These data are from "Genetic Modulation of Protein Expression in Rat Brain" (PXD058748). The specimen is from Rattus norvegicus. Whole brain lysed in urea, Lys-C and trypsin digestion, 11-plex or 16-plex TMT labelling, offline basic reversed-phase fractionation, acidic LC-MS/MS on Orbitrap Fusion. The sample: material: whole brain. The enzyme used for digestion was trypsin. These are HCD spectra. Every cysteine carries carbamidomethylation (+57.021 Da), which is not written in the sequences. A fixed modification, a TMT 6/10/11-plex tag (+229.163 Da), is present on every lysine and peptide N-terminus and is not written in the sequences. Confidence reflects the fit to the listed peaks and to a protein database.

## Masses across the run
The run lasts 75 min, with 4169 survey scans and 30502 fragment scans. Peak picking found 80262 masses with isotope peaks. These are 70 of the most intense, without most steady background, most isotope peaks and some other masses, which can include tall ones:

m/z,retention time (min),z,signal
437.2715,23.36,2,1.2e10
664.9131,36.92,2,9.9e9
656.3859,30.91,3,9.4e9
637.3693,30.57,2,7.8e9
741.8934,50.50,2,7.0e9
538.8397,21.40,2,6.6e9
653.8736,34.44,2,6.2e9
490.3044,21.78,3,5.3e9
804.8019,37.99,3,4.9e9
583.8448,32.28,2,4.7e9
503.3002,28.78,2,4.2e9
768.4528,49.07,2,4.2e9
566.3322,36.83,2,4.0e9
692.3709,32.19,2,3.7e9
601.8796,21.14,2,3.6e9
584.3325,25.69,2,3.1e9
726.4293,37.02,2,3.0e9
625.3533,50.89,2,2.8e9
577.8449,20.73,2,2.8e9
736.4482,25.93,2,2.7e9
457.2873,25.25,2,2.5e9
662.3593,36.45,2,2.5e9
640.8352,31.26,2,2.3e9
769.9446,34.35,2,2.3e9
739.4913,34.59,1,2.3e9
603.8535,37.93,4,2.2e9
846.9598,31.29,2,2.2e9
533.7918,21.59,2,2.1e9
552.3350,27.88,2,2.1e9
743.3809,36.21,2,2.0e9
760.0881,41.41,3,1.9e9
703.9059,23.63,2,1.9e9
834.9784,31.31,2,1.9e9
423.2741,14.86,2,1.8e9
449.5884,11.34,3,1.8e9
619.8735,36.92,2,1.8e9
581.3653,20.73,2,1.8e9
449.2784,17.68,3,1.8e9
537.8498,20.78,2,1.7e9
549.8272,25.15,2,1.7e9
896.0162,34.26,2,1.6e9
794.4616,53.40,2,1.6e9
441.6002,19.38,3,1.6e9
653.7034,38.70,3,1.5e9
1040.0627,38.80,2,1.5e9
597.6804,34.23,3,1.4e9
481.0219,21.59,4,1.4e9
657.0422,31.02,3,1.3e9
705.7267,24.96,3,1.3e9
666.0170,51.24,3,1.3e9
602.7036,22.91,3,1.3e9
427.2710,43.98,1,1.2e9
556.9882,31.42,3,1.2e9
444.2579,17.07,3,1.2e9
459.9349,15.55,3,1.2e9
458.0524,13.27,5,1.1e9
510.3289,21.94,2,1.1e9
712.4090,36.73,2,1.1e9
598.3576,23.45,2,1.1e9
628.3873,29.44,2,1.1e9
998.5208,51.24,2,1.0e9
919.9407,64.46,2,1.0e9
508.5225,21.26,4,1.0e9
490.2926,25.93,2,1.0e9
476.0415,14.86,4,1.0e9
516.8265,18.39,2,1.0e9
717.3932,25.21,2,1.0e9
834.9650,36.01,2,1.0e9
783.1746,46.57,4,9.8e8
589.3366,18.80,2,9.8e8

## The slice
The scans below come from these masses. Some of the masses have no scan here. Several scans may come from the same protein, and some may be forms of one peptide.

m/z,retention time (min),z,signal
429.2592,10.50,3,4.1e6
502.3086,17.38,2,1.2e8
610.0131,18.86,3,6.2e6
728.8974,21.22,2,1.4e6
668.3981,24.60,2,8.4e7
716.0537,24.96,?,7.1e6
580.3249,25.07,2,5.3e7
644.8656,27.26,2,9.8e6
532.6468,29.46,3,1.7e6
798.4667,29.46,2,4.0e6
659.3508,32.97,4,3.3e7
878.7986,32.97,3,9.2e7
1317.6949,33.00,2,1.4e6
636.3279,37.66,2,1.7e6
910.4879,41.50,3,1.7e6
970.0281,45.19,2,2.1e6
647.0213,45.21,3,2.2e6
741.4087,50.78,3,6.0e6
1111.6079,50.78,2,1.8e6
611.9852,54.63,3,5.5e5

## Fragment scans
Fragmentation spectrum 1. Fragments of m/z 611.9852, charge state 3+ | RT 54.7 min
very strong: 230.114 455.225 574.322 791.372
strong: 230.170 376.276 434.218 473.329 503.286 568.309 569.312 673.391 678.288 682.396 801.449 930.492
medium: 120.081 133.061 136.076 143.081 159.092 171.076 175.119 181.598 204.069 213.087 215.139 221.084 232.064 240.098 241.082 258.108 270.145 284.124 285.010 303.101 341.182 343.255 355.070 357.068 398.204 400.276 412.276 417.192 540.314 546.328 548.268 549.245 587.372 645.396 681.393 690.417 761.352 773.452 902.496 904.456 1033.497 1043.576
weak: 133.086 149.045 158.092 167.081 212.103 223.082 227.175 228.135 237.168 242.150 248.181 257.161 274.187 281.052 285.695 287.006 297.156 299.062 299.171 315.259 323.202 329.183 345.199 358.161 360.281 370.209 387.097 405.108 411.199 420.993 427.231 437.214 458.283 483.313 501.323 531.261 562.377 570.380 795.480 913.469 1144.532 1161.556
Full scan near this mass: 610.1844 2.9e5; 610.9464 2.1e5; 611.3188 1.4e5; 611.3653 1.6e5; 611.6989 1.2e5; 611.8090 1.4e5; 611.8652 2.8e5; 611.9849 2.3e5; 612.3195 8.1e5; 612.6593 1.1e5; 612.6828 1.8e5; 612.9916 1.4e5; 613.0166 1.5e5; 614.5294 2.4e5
Fragment matches: 175.119 (y1+); 274.187 (y2+); 434.218 (y3+); 549.245 (y4+); 678.288 (y5+); 791.372 (y6+); 904.456 (y7+); 1033.497 (y8+); 1161.556 (y9+); 343.255 (b1+); 503.286 (b2+); 574.322 (b3+); 673.391 (b4+); 801.449 (b5+); 930.492 (b6+); 1043.576 (b7+); 158.092 (y1-NH3+); 257.161 (y2-NH3+); 417.192 (y3-NH3+); 1144.532 (y9-NH3+); 913.469 (b6-NH3+); 315.259 (a1+); 546.328 (a3+); 645.396 (a4+); 773.452 (a5+); 902.496 (a6+); 299.171 (int(AVQ)); 358.161 (int(IED)); 387.097 (int(EDC-H2O)); 405.108 (int(EDC)); 230.170 (intact tag)
Ranked matches:
  ICAVQEIIEDCVR [0.99]
From: BAG family molecular chaperone regulator 5 (Bag5, Q5QJC9)

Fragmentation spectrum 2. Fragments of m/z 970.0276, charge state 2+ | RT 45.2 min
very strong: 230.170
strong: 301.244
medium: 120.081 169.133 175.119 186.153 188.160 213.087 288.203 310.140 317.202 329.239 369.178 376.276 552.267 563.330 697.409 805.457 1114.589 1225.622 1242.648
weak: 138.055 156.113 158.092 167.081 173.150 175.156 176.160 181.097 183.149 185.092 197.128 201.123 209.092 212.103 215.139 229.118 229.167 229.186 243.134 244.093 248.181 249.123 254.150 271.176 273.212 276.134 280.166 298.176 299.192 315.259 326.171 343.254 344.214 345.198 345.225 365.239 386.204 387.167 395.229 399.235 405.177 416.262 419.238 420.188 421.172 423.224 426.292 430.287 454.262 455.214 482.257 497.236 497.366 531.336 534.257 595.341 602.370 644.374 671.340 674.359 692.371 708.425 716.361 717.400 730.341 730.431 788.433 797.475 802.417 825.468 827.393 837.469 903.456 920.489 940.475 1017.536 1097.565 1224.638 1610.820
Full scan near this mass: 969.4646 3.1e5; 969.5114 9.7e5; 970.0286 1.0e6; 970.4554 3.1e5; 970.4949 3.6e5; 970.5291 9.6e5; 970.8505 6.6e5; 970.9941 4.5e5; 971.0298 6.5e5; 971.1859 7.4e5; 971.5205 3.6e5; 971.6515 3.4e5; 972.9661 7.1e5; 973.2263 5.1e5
Fragment matches: 175.119 (y1+); 288.203 (y2+); 416.262 (y3+); 563.330 (y4+); 692.371 (y5+); 805.457 (y6+); 920.489 (y7+); 1017.536 (y8+); 1114.589 (y9+); 1242.648 (y10+); 1610.820 (y14+); 329.239 (b1+); 426.292 (b2+); 697.409 (b5+); 825.468 (b6+); 158.092 (y1-NH3+); 271.176 (y2-NH3+); 399.235 (y3-NH3+); 674.359 (y5-H2O+); 788.433 (y6-NH3+); 903.456 (y7-NH3+); 1097.565 (y9-NH3+); 1224.638 (y10-H2O+); 1225.622 (y10-NH3+); 301.244 (a1+); 497.366 (a3+); 797.475 (a6+); 254.150 (int(PVG)); 310.140 (int(PPD)); 326.171 (int(PDI)); 369.178 (int(PVGD)); 387.167 (int(EFQ-H2O)); 405.177 (int(EFQ)); 423.224 (int(PPDI)); 455.214 (int(PDIE)); 497.236 (int(PVGDQ)); 552.267 (int(PPDIE)); 730.341 (int(PDIEFQ)); 120.081 (immonium F); 230.170 (intact tag)
Ranked matches:
  VPVGDQPPDIEFQIR [0.99]
From: Dynamin-1 (Dnm1, P21575)

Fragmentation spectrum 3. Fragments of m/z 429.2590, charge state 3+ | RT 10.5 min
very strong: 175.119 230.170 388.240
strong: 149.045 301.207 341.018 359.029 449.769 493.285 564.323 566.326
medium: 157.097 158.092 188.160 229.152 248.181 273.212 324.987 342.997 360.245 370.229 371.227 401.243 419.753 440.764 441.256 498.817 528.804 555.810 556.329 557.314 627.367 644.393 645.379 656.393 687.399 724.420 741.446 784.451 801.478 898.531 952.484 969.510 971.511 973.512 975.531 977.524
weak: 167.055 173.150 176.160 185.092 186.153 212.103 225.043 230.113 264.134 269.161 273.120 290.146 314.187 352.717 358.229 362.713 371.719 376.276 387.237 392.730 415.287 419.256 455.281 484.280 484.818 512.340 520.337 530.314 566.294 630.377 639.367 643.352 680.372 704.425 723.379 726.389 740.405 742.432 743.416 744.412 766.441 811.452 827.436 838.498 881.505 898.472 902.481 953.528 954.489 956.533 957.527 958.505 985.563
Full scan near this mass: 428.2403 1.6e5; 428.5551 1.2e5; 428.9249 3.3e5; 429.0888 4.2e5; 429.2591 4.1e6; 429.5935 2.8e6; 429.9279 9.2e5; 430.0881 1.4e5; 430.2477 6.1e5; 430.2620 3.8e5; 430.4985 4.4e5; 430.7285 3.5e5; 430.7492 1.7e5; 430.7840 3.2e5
Fragment matches: 175.119 (y1+); 290.146 (y2+); 704.425 (y4+); 352.717 (y4++); 801.478 (y5+); 401.243 (y5++); 898.531 (y6+); 449.769 (y6++); 985.563 (y7+); 493.285 (y7++); 301.207 (b1+); 388.240 (b2+); 639.367 (b5+); 498.817 (b6++); 556.329 (b7++); 158.092 (y1-NH3+); 273.120 (y2-NH3+); 630.377 (y3-NH3+); 687.399 (y4-NH3+); 784.451 (y5-NH3+); 392.730 (y5-NH3++); 881.505 (y6-NH3+); 440.764 (y6-H2O++); 441.256 (y6-NH3++); 484.280 (y7-H2O++); 370.229 (b2-H2O+); 273.212 (a1+); 360.245 (a2+); 157.097 (int(SP-CO)); 185.092 (int(SP)); 415.287 (int(GK)); 512.340 (int(PGK)); 530.314 (int(GKD)); 627.367 (int(PGKD)); 724.420 (int(PPGKD)); 230.170 (intact tag)
Ranked matches:
  ASPPGKDR [0.99]
From: Spectrin beta chain, non-erythrocytic 2 (Sptbn2, Q9QWN8)

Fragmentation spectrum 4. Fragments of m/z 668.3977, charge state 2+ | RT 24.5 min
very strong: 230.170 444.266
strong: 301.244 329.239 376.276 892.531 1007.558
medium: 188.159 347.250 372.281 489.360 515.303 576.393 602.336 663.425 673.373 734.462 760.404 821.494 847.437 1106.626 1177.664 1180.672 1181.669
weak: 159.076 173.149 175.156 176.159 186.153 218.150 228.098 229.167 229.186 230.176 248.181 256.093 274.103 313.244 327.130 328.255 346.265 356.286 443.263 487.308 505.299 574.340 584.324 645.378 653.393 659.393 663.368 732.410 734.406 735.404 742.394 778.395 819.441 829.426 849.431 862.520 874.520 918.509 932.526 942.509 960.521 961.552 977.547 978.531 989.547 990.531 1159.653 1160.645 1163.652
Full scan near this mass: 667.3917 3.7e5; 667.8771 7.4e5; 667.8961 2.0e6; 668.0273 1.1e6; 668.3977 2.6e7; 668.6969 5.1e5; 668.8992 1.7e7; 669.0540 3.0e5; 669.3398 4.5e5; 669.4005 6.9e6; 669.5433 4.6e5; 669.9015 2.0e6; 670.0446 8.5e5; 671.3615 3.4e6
Fragment matches: 376.276 (y1+); 489.360 (y2+); 576.393 (y3+); 663.425 (y4+); 734.462 (y5+); 602.336 (b4+); 673.373 (b5+); 760.404 (b6+); 847.437 (b7+); 960.521 (b8+); 584.324 (b4-H2O+); 742.394 (b6-H2O+); 829.426 (b7-H2O+); 942.509 (b8-H2O+); 574.340 (a4+); 645.378 (a5+); 732.410 (a6+); 819.441 (a7+); 932.526 (a8+); 659.393 (precursor-H2O++); 230.170 (intact tag)
Ranked matches:
  SGDIASSLK [0.80]
From: Tetratricopeptide repeat protein 27 (Ttc27, D3ZTG2), if the peptide is right

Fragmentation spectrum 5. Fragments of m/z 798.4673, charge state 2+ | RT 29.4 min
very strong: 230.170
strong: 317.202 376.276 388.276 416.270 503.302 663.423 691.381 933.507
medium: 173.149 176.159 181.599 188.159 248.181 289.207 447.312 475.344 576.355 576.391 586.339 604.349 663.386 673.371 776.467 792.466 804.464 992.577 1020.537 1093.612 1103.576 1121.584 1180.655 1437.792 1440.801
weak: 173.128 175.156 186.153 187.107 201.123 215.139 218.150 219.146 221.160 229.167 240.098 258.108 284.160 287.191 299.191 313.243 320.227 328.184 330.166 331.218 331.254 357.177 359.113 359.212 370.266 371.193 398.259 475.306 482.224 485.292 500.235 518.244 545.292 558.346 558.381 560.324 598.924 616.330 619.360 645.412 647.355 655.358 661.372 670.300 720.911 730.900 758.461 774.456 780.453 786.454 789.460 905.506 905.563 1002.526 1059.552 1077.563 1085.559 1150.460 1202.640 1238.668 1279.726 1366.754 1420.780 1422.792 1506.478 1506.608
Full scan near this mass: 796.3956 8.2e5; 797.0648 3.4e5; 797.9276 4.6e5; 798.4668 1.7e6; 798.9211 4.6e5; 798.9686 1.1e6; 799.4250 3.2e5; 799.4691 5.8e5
Fragment matches: 376.276 (y1+); 475.344 (y2+); 576.391 (y3+); 663.423 (y4+); 792.466 (y5+); 992.577 (y7+); 1180.655 (y9+); 1279.726 (y10+); 317.202 (b1+); 416.270 (b2+); 503.302 (b3+); 604.349 (b4+); 691.381 (b5+); 804.464 (b6+); 933.507 (b7+); 1020.537 (b8+); 1121.584 (b9+); 558.381 (y3-H2O+); 645.412 (y4-H2O+); 774.456 (y5-H2O+); 398.259 (b2-H2O+); 485.292 (b3-H2O+); 586.339 (b4-H2O+); 673.371 (b5-H2O+); 786.454 (b6-H2O+); 1002.526 (b8-H2O+); 1103.576 (b9-H2O+); 1202.640 (b10-H2O+); 289.207 (a1+); 388.276 (a2+); 475.306 (a3+); 576.355 (a4+); 663.386 (a5+); 776.467 (a6+); 789.460 (precursor-H2O++); 173.128 (int(SL-CO)); 187.107 (int(VS)); 201.123 (int(SL)); 330.166 (int(SLE)); 230.170 (intact tag)
Ranked matches:
  SVSTSLESTVK [0.99]
From: Ig-like domain-containing protein (B2RYW6)

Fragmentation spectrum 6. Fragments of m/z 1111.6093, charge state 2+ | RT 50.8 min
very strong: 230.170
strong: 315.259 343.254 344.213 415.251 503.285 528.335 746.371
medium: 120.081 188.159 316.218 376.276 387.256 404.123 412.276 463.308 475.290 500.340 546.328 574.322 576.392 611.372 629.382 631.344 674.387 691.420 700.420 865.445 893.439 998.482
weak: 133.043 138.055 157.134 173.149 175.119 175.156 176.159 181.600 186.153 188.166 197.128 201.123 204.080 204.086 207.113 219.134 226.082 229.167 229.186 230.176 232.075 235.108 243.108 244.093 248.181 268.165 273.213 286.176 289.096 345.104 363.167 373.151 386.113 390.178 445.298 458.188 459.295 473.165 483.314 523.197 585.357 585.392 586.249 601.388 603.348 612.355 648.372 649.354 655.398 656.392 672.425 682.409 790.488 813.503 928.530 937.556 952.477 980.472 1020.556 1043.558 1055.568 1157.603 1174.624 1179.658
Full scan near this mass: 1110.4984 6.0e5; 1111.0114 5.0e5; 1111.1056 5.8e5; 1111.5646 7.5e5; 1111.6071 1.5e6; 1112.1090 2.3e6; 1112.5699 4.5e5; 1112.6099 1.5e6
Fragment matches: 376.276 (y1+); 463.308 (y2+); 576.392 (y3+); 691.420 (y4+); 790.488 (y5+); 937.556 (y6+); 1179.658 (y8+); 344.213 (b1+); 415.251 (b2+); 528.335 (b3+); 629.382 (b4+); 700.420 (b5+); 813.503 (b6+); 928.530 (b7+); 1043.558 (b8+); 1157.603 (b9+); 445.298 (y2-H2O+); 674.387 (y4-NH3+); 611.372 (b4-H2O+); 612.355 (b4-NH3+); 682.409 (b5-H2O+); 316.218 (a1+); 387.256 (a2+); 500.340 (a3+); 601.388 (a4+); 672.425 (a5+); 268.165 (int(ALT-H2O)); 286.176 (int(ALT)); 345.104 (int(DDN)); 390.178 (int(NQF)); 458.188 (int(LDDN)); 473.165 (int(DDNQ)); 120.081 (immonium F); 230.170 (intact tag)
Ranked matches:
  NALTALDDNQFVDISK [0.99]
From: Catenin alpha 3 (Ctnna3, A0A0G2JX81)

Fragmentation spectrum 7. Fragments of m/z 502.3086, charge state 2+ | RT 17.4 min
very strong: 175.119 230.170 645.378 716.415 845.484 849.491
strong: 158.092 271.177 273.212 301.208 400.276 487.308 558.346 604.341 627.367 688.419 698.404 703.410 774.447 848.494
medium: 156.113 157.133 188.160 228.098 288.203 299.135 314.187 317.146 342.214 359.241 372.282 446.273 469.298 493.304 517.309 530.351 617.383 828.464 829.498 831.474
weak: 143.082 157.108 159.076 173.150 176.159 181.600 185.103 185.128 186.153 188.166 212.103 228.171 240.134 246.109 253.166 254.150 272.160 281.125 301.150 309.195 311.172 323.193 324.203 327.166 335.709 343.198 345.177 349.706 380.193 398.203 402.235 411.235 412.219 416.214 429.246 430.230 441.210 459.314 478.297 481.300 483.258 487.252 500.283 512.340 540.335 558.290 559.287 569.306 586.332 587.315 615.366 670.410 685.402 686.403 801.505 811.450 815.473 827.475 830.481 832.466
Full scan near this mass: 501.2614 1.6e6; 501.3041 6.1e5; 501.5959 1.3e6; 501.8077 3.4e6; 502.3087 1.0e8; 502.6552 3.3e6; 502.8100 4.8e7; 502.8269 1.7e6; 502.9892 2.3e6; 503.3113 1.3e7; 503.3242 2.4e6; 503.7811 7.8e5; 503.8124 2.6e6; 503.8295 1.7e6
Fragment matches: 175.119 (y1+); 288.203 (y2+); 359.241 (y3+); 446.273 (y4+); 517.309 (y5+); 604.341 (y6+); 703.410 (y7+); 301.208 (b1+); 400.276 (b2+); 487.308 (b3+); 558.346 (b4+); 645.378 (b5+); 716.415 (b6+); 829.498 (b7+); 157.108 (y1-H2O+); 158.092 (y1-NH3+); 271.177 (y2-NH3+); 342.214 (y3-NH3+); 429.246 (y4-NH3+); 500.283 (y5-NH3+); 586.332 (y6-H2O+); 587.315 (y6-NH3+); 685.402 (y7-H2O+); 469.298 (b3-H2O+); 540.335 (b4-H2O+); 627.367 (b5-H2O+); 698.404 (b6-H2O+); 273.212 (a1+); 372.282 (a2+); 459.314 (a3+); 530.351 (a4+); 617.383 (a5+); 688.419 (a6+); 801.505 (a7+); 493.304 (precursor-H2O++); 157.133 (int(AL-CO)); 159.076 (int(SA)); 185.128 (int(AL)); 228.098 (int(SAS-H2O)); 246.109 (int(SAS)); 254.150 (int(SAL-H2O)); 272.160 (int(SAL)); 317.146 (int(SASA)); 343.198 (int(ASAL)); 345.177 (int(VSAS)); 230.170 (intact tag)
Ranked matches:
  AVSASALR [0.99]
From: Spectrin beta chain, non-erythrocytic 2 (Sptbn2, Q9QWN8)

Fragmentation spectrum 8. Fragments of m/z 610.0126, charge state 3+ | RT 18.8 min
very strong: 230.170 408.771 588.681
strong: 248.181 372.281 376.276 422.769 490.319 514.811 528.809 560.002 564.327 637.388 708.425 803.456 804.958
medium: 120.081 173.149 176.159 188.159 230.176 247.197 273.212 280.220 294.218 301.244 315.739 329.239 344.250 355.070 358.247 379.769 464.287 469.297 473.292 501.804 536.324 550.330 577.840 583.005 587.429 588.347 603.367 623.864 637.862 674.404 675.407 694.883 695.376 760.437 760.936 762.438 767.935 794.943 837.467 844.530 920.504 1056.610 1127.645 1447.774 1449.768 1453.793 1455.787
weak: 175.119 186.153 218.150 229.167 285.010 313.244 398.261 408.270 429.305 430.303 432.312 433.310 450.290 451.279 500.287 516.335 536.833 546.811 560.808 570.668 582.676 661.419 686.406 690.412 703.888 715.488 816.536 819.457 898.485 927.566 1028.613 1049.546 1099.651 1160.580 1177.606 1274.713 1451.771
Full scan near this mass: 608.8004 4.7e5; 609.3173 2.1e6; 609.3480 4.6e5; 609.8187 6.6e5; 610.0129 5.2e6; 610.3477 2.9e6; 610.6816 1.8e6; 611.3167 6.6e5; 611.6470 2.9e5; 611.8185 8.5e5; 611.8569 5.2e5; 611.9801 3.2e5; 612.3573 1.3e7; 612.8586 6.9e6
Fragment matches: 376.276 (y1+); 490.319 (y2+); 637.388 (y3+); 708.425 (y4+); 837.467 (y5+); 587.429 (b1+); 294.218 (b1++); 715.488 (b2+); 358.247 (b2++); 844.530 (b3+); 422.769 (b3++); 560.808 (b5++); 473.292 (y2-NH3+); 690.412 (y4-H2O+); 819.457 (y5-H2O+); 920.504 (y6-CH4SO+); 1049.546 (y7-CH4SO+); 1177.606 (y8-CH4SO+); 927.566 (b4-CH4SO+); 1056.610 (b5-CH4SO+); 1127.645 (b6-CH4SO+); 1274.713 (b7-CH4SO+); 816.536 (a3+); 588.681 (precursor-CH4SO+++); 120.081 (immonium F); 230.170 (intact tag)
Ranked matches:
  KQEM[Oxidation]EAFNK [0.99]
From: Spectrin beta chain, non-erythrocytic 2 (Sptbn2, Q9QWN8)

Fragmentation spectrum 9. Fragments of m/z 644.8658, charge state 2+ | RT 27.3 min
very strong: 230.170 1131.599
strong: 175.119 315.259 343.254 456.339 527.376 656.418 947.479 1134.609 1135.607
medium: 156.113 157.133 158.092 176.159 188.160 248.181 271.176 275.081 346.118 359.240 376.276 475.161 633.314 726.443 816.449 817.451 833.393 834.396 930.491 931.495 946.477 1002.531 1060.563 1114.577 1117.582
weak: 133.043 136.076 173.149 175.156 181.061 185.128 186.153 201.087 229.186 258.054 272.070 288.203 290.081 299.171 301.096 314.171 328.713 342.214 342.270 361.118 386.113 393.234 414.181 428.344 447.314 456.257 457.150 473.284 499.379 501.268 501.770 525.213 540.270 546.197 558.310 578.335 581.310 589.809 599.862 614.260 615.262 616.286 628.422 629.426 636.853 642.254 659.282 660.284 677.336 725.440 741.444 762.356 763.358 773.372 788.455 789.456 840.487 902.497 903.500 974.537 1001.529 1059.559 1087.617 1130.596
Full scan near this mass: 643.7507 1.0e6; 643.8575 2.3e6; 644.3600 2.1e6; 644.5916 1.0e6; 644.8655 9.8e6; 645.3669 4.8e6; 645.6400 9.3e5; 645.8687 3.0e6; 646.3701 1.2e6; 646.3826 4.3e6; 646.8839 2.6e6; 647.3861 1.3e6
Fragment matches: 175.119 (y1+); 288.203 (y2+); 359.240 (y3+); 473.284 (y4+); 633.314 (y5+); 762.356 (y6+); 833.393 (y7+); 946.477 (y8+); 343.254 (b1+); 456.339 (b2+); 527.376 (b3+); 656.418 (b4+); 816.449 (b5+); 930.491 (b6+); 1001.529 (b7+); 158.092 (y1-NH3+); 271.176 (y2-NH3+); 342.214 (y3-NH3+); 456.257 (y4-NH3+); 616.286 (y5-NH3+); 315.259 (a1+); 428.344 (a2+); 499.379 (a3+); 628.422 (a4+); 788.455 (a5+); 902.497 (a6+); 299.171 (int(NAI)); 314.171 (int(IAE)); 346.118 (int(CNA)); 361.118 (int(AEC)); 475.161 (int(AECN)); 133.043 (immonium C(cam)); 230.170 (intact tag)
Ranked matches:
  IIAECNAIR [0.99]
From: Catenin alpha 3 (Ctnna3, A0A0G2JX81)

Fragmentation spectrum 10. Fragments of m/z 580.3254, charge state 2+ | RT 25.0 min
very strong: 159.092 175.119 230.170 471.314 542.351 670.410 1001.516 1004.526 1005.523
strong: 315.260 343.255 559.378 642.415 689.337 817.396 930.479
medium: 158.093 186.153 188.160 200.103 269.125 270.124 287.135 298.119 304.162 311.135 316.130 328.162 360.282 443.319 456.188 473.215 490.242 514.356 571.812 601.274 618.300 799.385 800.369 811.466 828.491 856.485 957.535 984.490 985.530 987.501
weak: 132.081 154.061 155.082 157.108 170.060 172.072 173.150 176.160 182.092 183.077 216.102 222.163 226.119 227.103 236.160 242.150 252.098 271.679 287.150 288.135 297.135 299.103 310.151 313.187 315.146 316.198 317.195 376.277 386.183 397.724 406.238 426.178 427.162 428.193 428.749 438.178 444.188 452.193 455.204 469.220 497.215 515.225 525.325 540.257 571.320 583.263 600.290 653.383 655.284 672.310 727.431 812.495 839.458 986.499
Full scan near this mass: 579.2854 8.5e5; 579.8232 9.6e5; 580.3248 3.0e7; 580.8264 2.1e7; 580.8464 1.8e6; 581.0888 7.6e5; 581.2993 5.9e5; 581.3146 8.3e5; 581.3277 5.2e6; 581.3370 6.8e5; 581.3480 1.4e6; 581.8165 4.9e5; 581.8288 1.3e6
Fragment matches: 175.119 (y1+); 304.162 (y2+); 490.242 (y3+); 618.300 (y4+); 689.337 (y5+); 817.396 (y6+); 343.255 (b1+); 471.314 (b2+); 542.351 (b3+); 670.410 (b4+); 856.485 (b5+); 985.530 (b6+); 157.108 (y1-H2O+); 158.093 (y1-NH3+); 287.135 (y2-NH3+); 473.215 (y3-NH3+); 600.290 (y4-H2O+); 601.274 (y4-NH3+); 672.310 (y5-NH3+); 799.385 (y6-H2O+); 800.369 (y6-NH3+); 525.325 (b3-NH3+); 653.383 (b4-NH3+); 839.458 (b5-NH3+); 315.260 (a1+); 443.319 (a2+); 514.356 (a3+); 642.415 (a4+); 828.491 (a5+); 957.535 (a6+); 571.320 (precursor-H2O++); 571.812 (precursor-NH3++); 200.103 (int(QA)); 287.150 (int(QW-CO)); 288.135 (int(WE-CO)); 298.119 (int(WE-H2O)); 315.146 (int(QW)); 316.130 (int(WE)); 328.162 (int(QAQ)); 386.183 (int(AQW)); 426.178 (int(QWE-H2O)); 444.188 (int(QWE)); 515.225 (int(AQWE)); 159.092 (immonium W); 230.170 (intact tag)
Ranked matches:
  LQAQWER [0.99]
From: Spectrin beta chain, non-erythrocytic 2 (Sptbn2, Q9QWN8) (or a close relative)

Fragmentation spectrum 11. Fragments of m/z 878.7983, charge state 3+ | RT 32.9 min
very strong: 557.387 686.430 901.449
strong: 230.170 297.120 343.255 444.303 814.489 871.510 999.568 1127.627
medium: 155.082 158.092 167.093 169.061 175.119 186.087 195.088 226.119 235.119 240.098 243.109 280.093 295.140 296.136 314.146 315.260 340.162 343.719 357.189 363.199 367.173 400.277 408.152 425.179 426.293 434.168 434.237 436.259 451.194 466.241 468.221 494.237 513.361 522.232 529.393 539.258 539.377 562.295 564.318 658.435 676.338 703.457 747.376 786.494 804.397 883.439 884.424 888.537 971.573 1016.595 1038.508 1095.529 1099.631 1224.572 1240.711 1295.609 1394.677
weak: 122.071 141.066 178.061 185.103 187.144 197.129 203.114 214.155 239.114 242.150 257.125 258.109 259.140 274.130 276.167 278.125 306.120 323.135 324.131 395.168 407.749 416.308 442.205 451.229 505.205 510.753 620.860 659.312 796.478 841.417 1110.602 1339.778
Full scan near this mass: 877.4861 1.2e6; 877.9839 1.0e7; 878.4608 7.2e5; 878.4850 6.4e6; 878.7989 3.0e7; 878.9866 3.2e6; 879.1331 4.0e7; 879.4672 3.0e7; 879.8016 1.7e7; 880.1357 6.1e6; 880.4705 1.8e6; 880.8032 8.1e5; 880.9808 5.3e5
Fragment matches: 175.119 (y1+); 276.167 (y2+); 363.199 (y3+); 434.237 (y4+); 562.295 (y5+); 676.338 (y6+); 747.376 (y7+); 804.397 (y8+); 901.449 (y9+); 451.229 (y9++); 1038.508 (y10+); 1095.529 (y11+); 1224.572 (y12+); 1295.609 (y13+); 1394.677 (y14+); 343.255 (b1+); 444.303 (b2+); 557.387 (b3+); 686.430 (b4+); 814.489 (b5+); 871.510 (b6+); 999.568 (b7+); 1127.627 (b8+); 1240.711 (b9+); 1339.778 (b10+); 158.092 (y1-NH3+); 259.140 (y2-NH3+); 659.312 (y6-NH3+); 883.439 (y9-H2O+); 884.424 (y9-NH3+); 510.753 (y10-H2O++); 539.258 (y11-H2O++); 426.293 (b2-H2O+); 539.377 (b3-H2O+); 796.478 (b5-H2O+); 1110.602 (b8-NH3+); 315.260 (a1+); 416.308 (a2+); 529.393 (a3+); 658.435 (a4+); 786.494 (a5+); 971.573 (a7+); 1099.631 (a8+); 155.082 (int(PG)); 167.093 (int(GH-CO)); 186.087 (int(QG)); 195.088 (int(GH)); 214.155 (int(QL-CO)); 226.119 (int(PGA)); 235.119 (int(HP)); 240.098 (int(EQ-H2O)); 242.150 (int(QL)); 243.109 (int(NQ)); 257.125 (int(QQ)); 258.109 (int(EQ)); 306.120 (int(EGH-H2O)); 314.146 (int(QGQ)); 324.131 (int(EGH)); 340.162 (int(PGAN)); 395.168 (int(AEGH)); 442.205 (int(QGQQ)); 468.221 (int(PGANQ)); 230.170 (intact tag)
Ranked matches:
  LTLEQGQQLVAEGHPGANQASTR [0.99]
From: Spectrin beta chain, non-erythrocytic 2 (Sptbn2, Q9QWN8)

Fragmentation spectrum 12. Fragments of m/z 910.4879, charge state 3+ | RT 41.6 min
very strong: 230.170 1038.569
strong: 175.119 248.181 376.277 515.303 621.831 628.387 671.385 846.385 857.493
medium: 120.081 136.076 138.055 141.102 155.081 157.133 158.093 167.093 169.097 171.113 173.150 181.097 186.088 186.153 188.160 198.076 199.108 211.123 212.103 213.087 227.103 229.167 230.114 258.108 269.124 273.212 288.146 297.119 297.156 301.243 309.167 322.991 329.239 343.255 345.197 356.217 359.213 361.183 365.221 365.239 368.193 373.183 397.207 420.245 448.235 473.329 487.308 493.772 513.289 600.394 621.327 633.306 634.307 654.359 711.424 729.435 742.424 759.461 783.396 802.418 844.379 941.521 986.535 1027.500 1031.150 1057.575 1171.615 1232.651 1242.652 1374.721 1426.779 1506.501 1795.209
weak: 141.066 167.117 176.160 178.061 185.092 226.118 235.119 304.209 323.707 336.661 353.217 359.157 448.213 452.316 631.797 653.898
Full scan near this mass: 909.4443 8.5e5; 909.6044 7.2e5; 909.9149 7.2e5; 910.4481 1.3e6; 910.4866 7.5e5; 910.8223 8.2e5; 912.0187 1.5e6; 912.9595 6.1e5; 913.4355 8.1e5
Fragment matches: 175.119 (y1+); 671.385 (y6+); 742.424 (y7+); 941.521 (y9+); 1038.569 (y10+); 1232.651 (y12+); 1374.721 (y14+); 329.239 (b1+); 515.303 (b3+); 628.387 (b4+); 729.435 (b5+); 857.493 (b6+); 986.535 (b7+); 1057.575 (b8+); 1171.615 (b9+); 1242.652 (b10+); 1426.779 (b12+); 158.093 (y1-NH3+); 373.183 (y3-NH3+); 654.359 (y6-NH3+); 711.424 (b5-H2O+); 301.243 (a1+); 487.308 (a3+); 600.394 (a4+); 297.156 (int(PAQ)); 353.217 (int(APAI)); 359.157 (int(TQE)); 368.193 (int(PAQA)); 230.170 (intact tag)
Ranked matches:
  VGELTQEANALAAGHPAQAPAINTR [0.99]
From: Spectrin beta chain, non-erythrocytic 2 (Sptbn2, Q9QWN8)

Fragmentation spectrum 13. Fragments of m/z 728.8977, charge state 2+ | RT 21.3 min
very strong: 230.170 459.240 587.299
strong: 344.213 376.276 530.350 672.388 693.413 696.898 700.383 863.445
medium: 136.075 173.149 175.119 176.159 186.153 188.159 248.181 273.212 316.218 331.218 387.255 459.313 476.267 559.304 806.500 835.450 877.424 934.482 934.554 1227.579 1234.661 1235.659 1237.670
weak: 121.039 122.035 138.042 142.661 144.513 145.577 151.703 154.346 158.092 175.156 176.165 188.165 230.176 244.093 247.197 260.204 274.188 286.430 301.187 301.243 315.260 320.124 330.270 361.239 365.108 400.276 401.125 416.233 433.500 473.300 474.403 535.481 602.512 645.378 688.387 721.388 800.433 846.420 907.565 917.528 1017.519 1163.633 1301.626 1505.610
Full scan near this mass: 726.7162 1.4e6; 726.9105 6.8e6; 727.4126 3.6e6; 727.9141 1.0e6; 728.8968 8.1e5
Fragment matches: 376.276 (y1+); 344.213 (b1+); 459.240 (b2+); 587.299 (b3+); 700.383 (b4+); 863.445 (b5+); 934.482 (b6+); 459.313 (y2-CH4SO+); 530.350 (y3-CH4SO+); 693.413 (y4-CH4SO+); 806.500 (y5-CH4SO+); 934.554 (y6-CH4SO+); 846.420 (b5-NH3+); 1017.519 (b7-CH4SO+); 316.218 (a1+); 559.304 (a3+); 672.388 (a4+); 835.450 (a5+); 696.898 (precursor-CH4SO++); 136.075 (immonium Y); 230.170 (intact tag)
Ranked matches:
  NDQIYAM[Oxidation]K [0.99]
From: Protein kinase C zeta type (Prkcz, P09217)

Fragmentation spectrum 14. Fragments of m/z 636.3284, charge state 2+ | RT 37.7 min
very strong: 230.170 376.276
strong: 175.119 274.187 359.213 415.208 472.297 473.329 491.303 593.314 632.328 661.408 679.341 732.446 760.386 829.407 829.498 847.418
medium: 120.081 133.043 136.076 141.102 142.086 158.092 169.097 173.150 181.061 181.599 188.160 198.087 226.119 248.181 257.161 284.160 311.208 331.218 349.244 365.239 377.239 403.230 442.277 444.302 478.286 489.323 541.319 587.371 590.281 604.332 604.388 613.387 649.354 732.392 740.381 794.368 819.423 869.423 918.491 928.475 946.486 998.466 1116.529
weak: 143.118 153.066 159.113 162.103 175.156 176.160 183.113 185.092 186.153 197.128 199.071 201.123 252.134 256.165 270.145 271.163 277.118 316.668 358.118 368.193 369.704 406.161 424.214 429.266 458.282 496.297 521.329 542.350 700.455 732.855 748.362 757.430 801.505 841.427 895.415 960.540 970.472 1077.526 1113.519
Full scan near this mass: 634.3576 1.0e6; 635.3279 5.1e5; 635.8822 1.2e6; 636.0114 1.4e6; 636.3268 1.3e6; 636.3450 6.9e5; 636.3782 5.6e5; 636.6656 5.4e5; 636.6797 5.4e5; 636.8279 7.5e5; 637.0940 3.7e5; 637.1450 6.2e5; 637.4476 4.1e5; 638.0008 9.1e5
Fragment matches: 175.119 (y1+); 274.187 (y2+); 403.230 (y3+); 679.341 (y5+); 794.368 (y6+); 895.415 (y7+); 377.239 (b1+); 478.286 (b2+); 593.314 (b3+); 740.381 (b4+); 869.423 (b5+); 998.466 (b6+); 158.092 (y1-NH3+); 257.161 (y2-NH3+); 349.244 (a1+); 841.427 (a5+); 970.472 (a6+); 120.081 (immonium F); 230.170 (intact tag)
Ranked matches:
  FTDFEEVR [0.99]
From: Dynamin-1 (Dnm1, P21575)
Probably co-isolated: ELCQSVMPAGIDK, charge 3, m/z 636.01; its peaks: 376.276 (y1+); 472.297 (b2+); 491.303 (y2+); 604.388 (y3+); 632.328 (b3+); 661.408 (y4+); 732.446 (y5+); 760.386 (b4+); 829.498 (y6+); 847.418 (b5+); 946.486 (b6+); 960.540 (y7+); 1077.526 (b7+)

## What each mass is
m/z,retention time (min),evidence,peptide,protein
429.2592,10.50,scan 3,ASPPGKDR,Sptbn2
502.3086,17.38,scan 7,AVSASALR,Sptbn2
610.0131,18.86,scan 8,KQEM[Oxidation]EAFNK,Sptbn2
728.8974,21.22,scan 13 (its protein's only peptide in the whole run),NDQIYAM[Oxidation]K,Prkcz (rests on one peptide)
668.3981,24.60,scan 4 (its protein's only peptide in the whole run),SGDIASSLK (uncertain),"Ttc27, if the peptide is right (rests on one peptide)"
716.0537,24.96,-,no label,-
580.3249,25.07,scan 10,LQAQWER,Sptbn2 (or a close relative)
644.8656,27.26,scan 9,IIAECNAIR,Ctnna3
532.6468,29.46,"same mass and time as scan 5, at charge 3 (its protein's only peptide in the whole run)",SVSTSLESTVK,Ig-like domain-containing protein (B2RYW6) (rests on one peptide)
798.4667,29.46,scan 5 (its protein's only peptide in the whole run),SVSTSLESTVK,Ig-like domain-containing protein (B2RYW6) (rests on one peptide)
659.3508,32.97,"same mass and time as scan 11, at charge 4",LTLEQGQQLVAEGHPGANQASTR,Sptbn2
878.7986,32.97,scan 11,LTLEQGQQLVAEGHPGANQASTR,Sptbn2
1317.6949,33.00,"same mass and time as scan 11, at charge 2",LTLEQGQQLVAEGHPGANQASTR,Sptbn2
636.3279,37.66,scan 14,FTDFEEVR,Dnm1
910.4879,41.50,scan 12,VGELTQEANALAAGHPAQAPAINTR,Sptbn2
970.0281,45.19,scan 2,VPVGDQPPDIEFQIR,Dnm1
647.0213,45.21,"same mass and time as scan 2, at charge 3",VPVGDQPPDIEFQIR,Dnm1
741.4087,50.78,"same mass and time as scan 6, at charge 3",NALTALDDNQFVDISK,Ctnna3
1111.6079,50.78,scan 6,NALTALDDNQFVDISK,Ctnna3
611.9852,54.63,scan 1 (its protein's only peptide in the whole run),ICAVQEIIEDCVR,Bag5 (rests on one peptide)

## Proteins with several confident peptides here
- Scans 2 and 14: 2 peptides of Dynamin-1 (Dnm1, P21575). These scans cover residues 91-98 and 143-157 of its 864 residues.
- Scans 3, 7, 8, 10, 11 and 12: 6 peptides of Spectrin beta chain, non-erythrocytic 2 (Sptbn2, Q9QWN8). These scans cover residues 589-596, 699-721, 725-731, 921-928, 1015-1039 and 2228-2236 of its 2388 residues. 1 of the peptides could also come from a close relative.
- Scans 6 and 9: 2 peptides of Catenin alpha 3 (Ctnna3, A0A0G2JX81). These scans cover residues 347-355 and 615-630 of its 914 residues.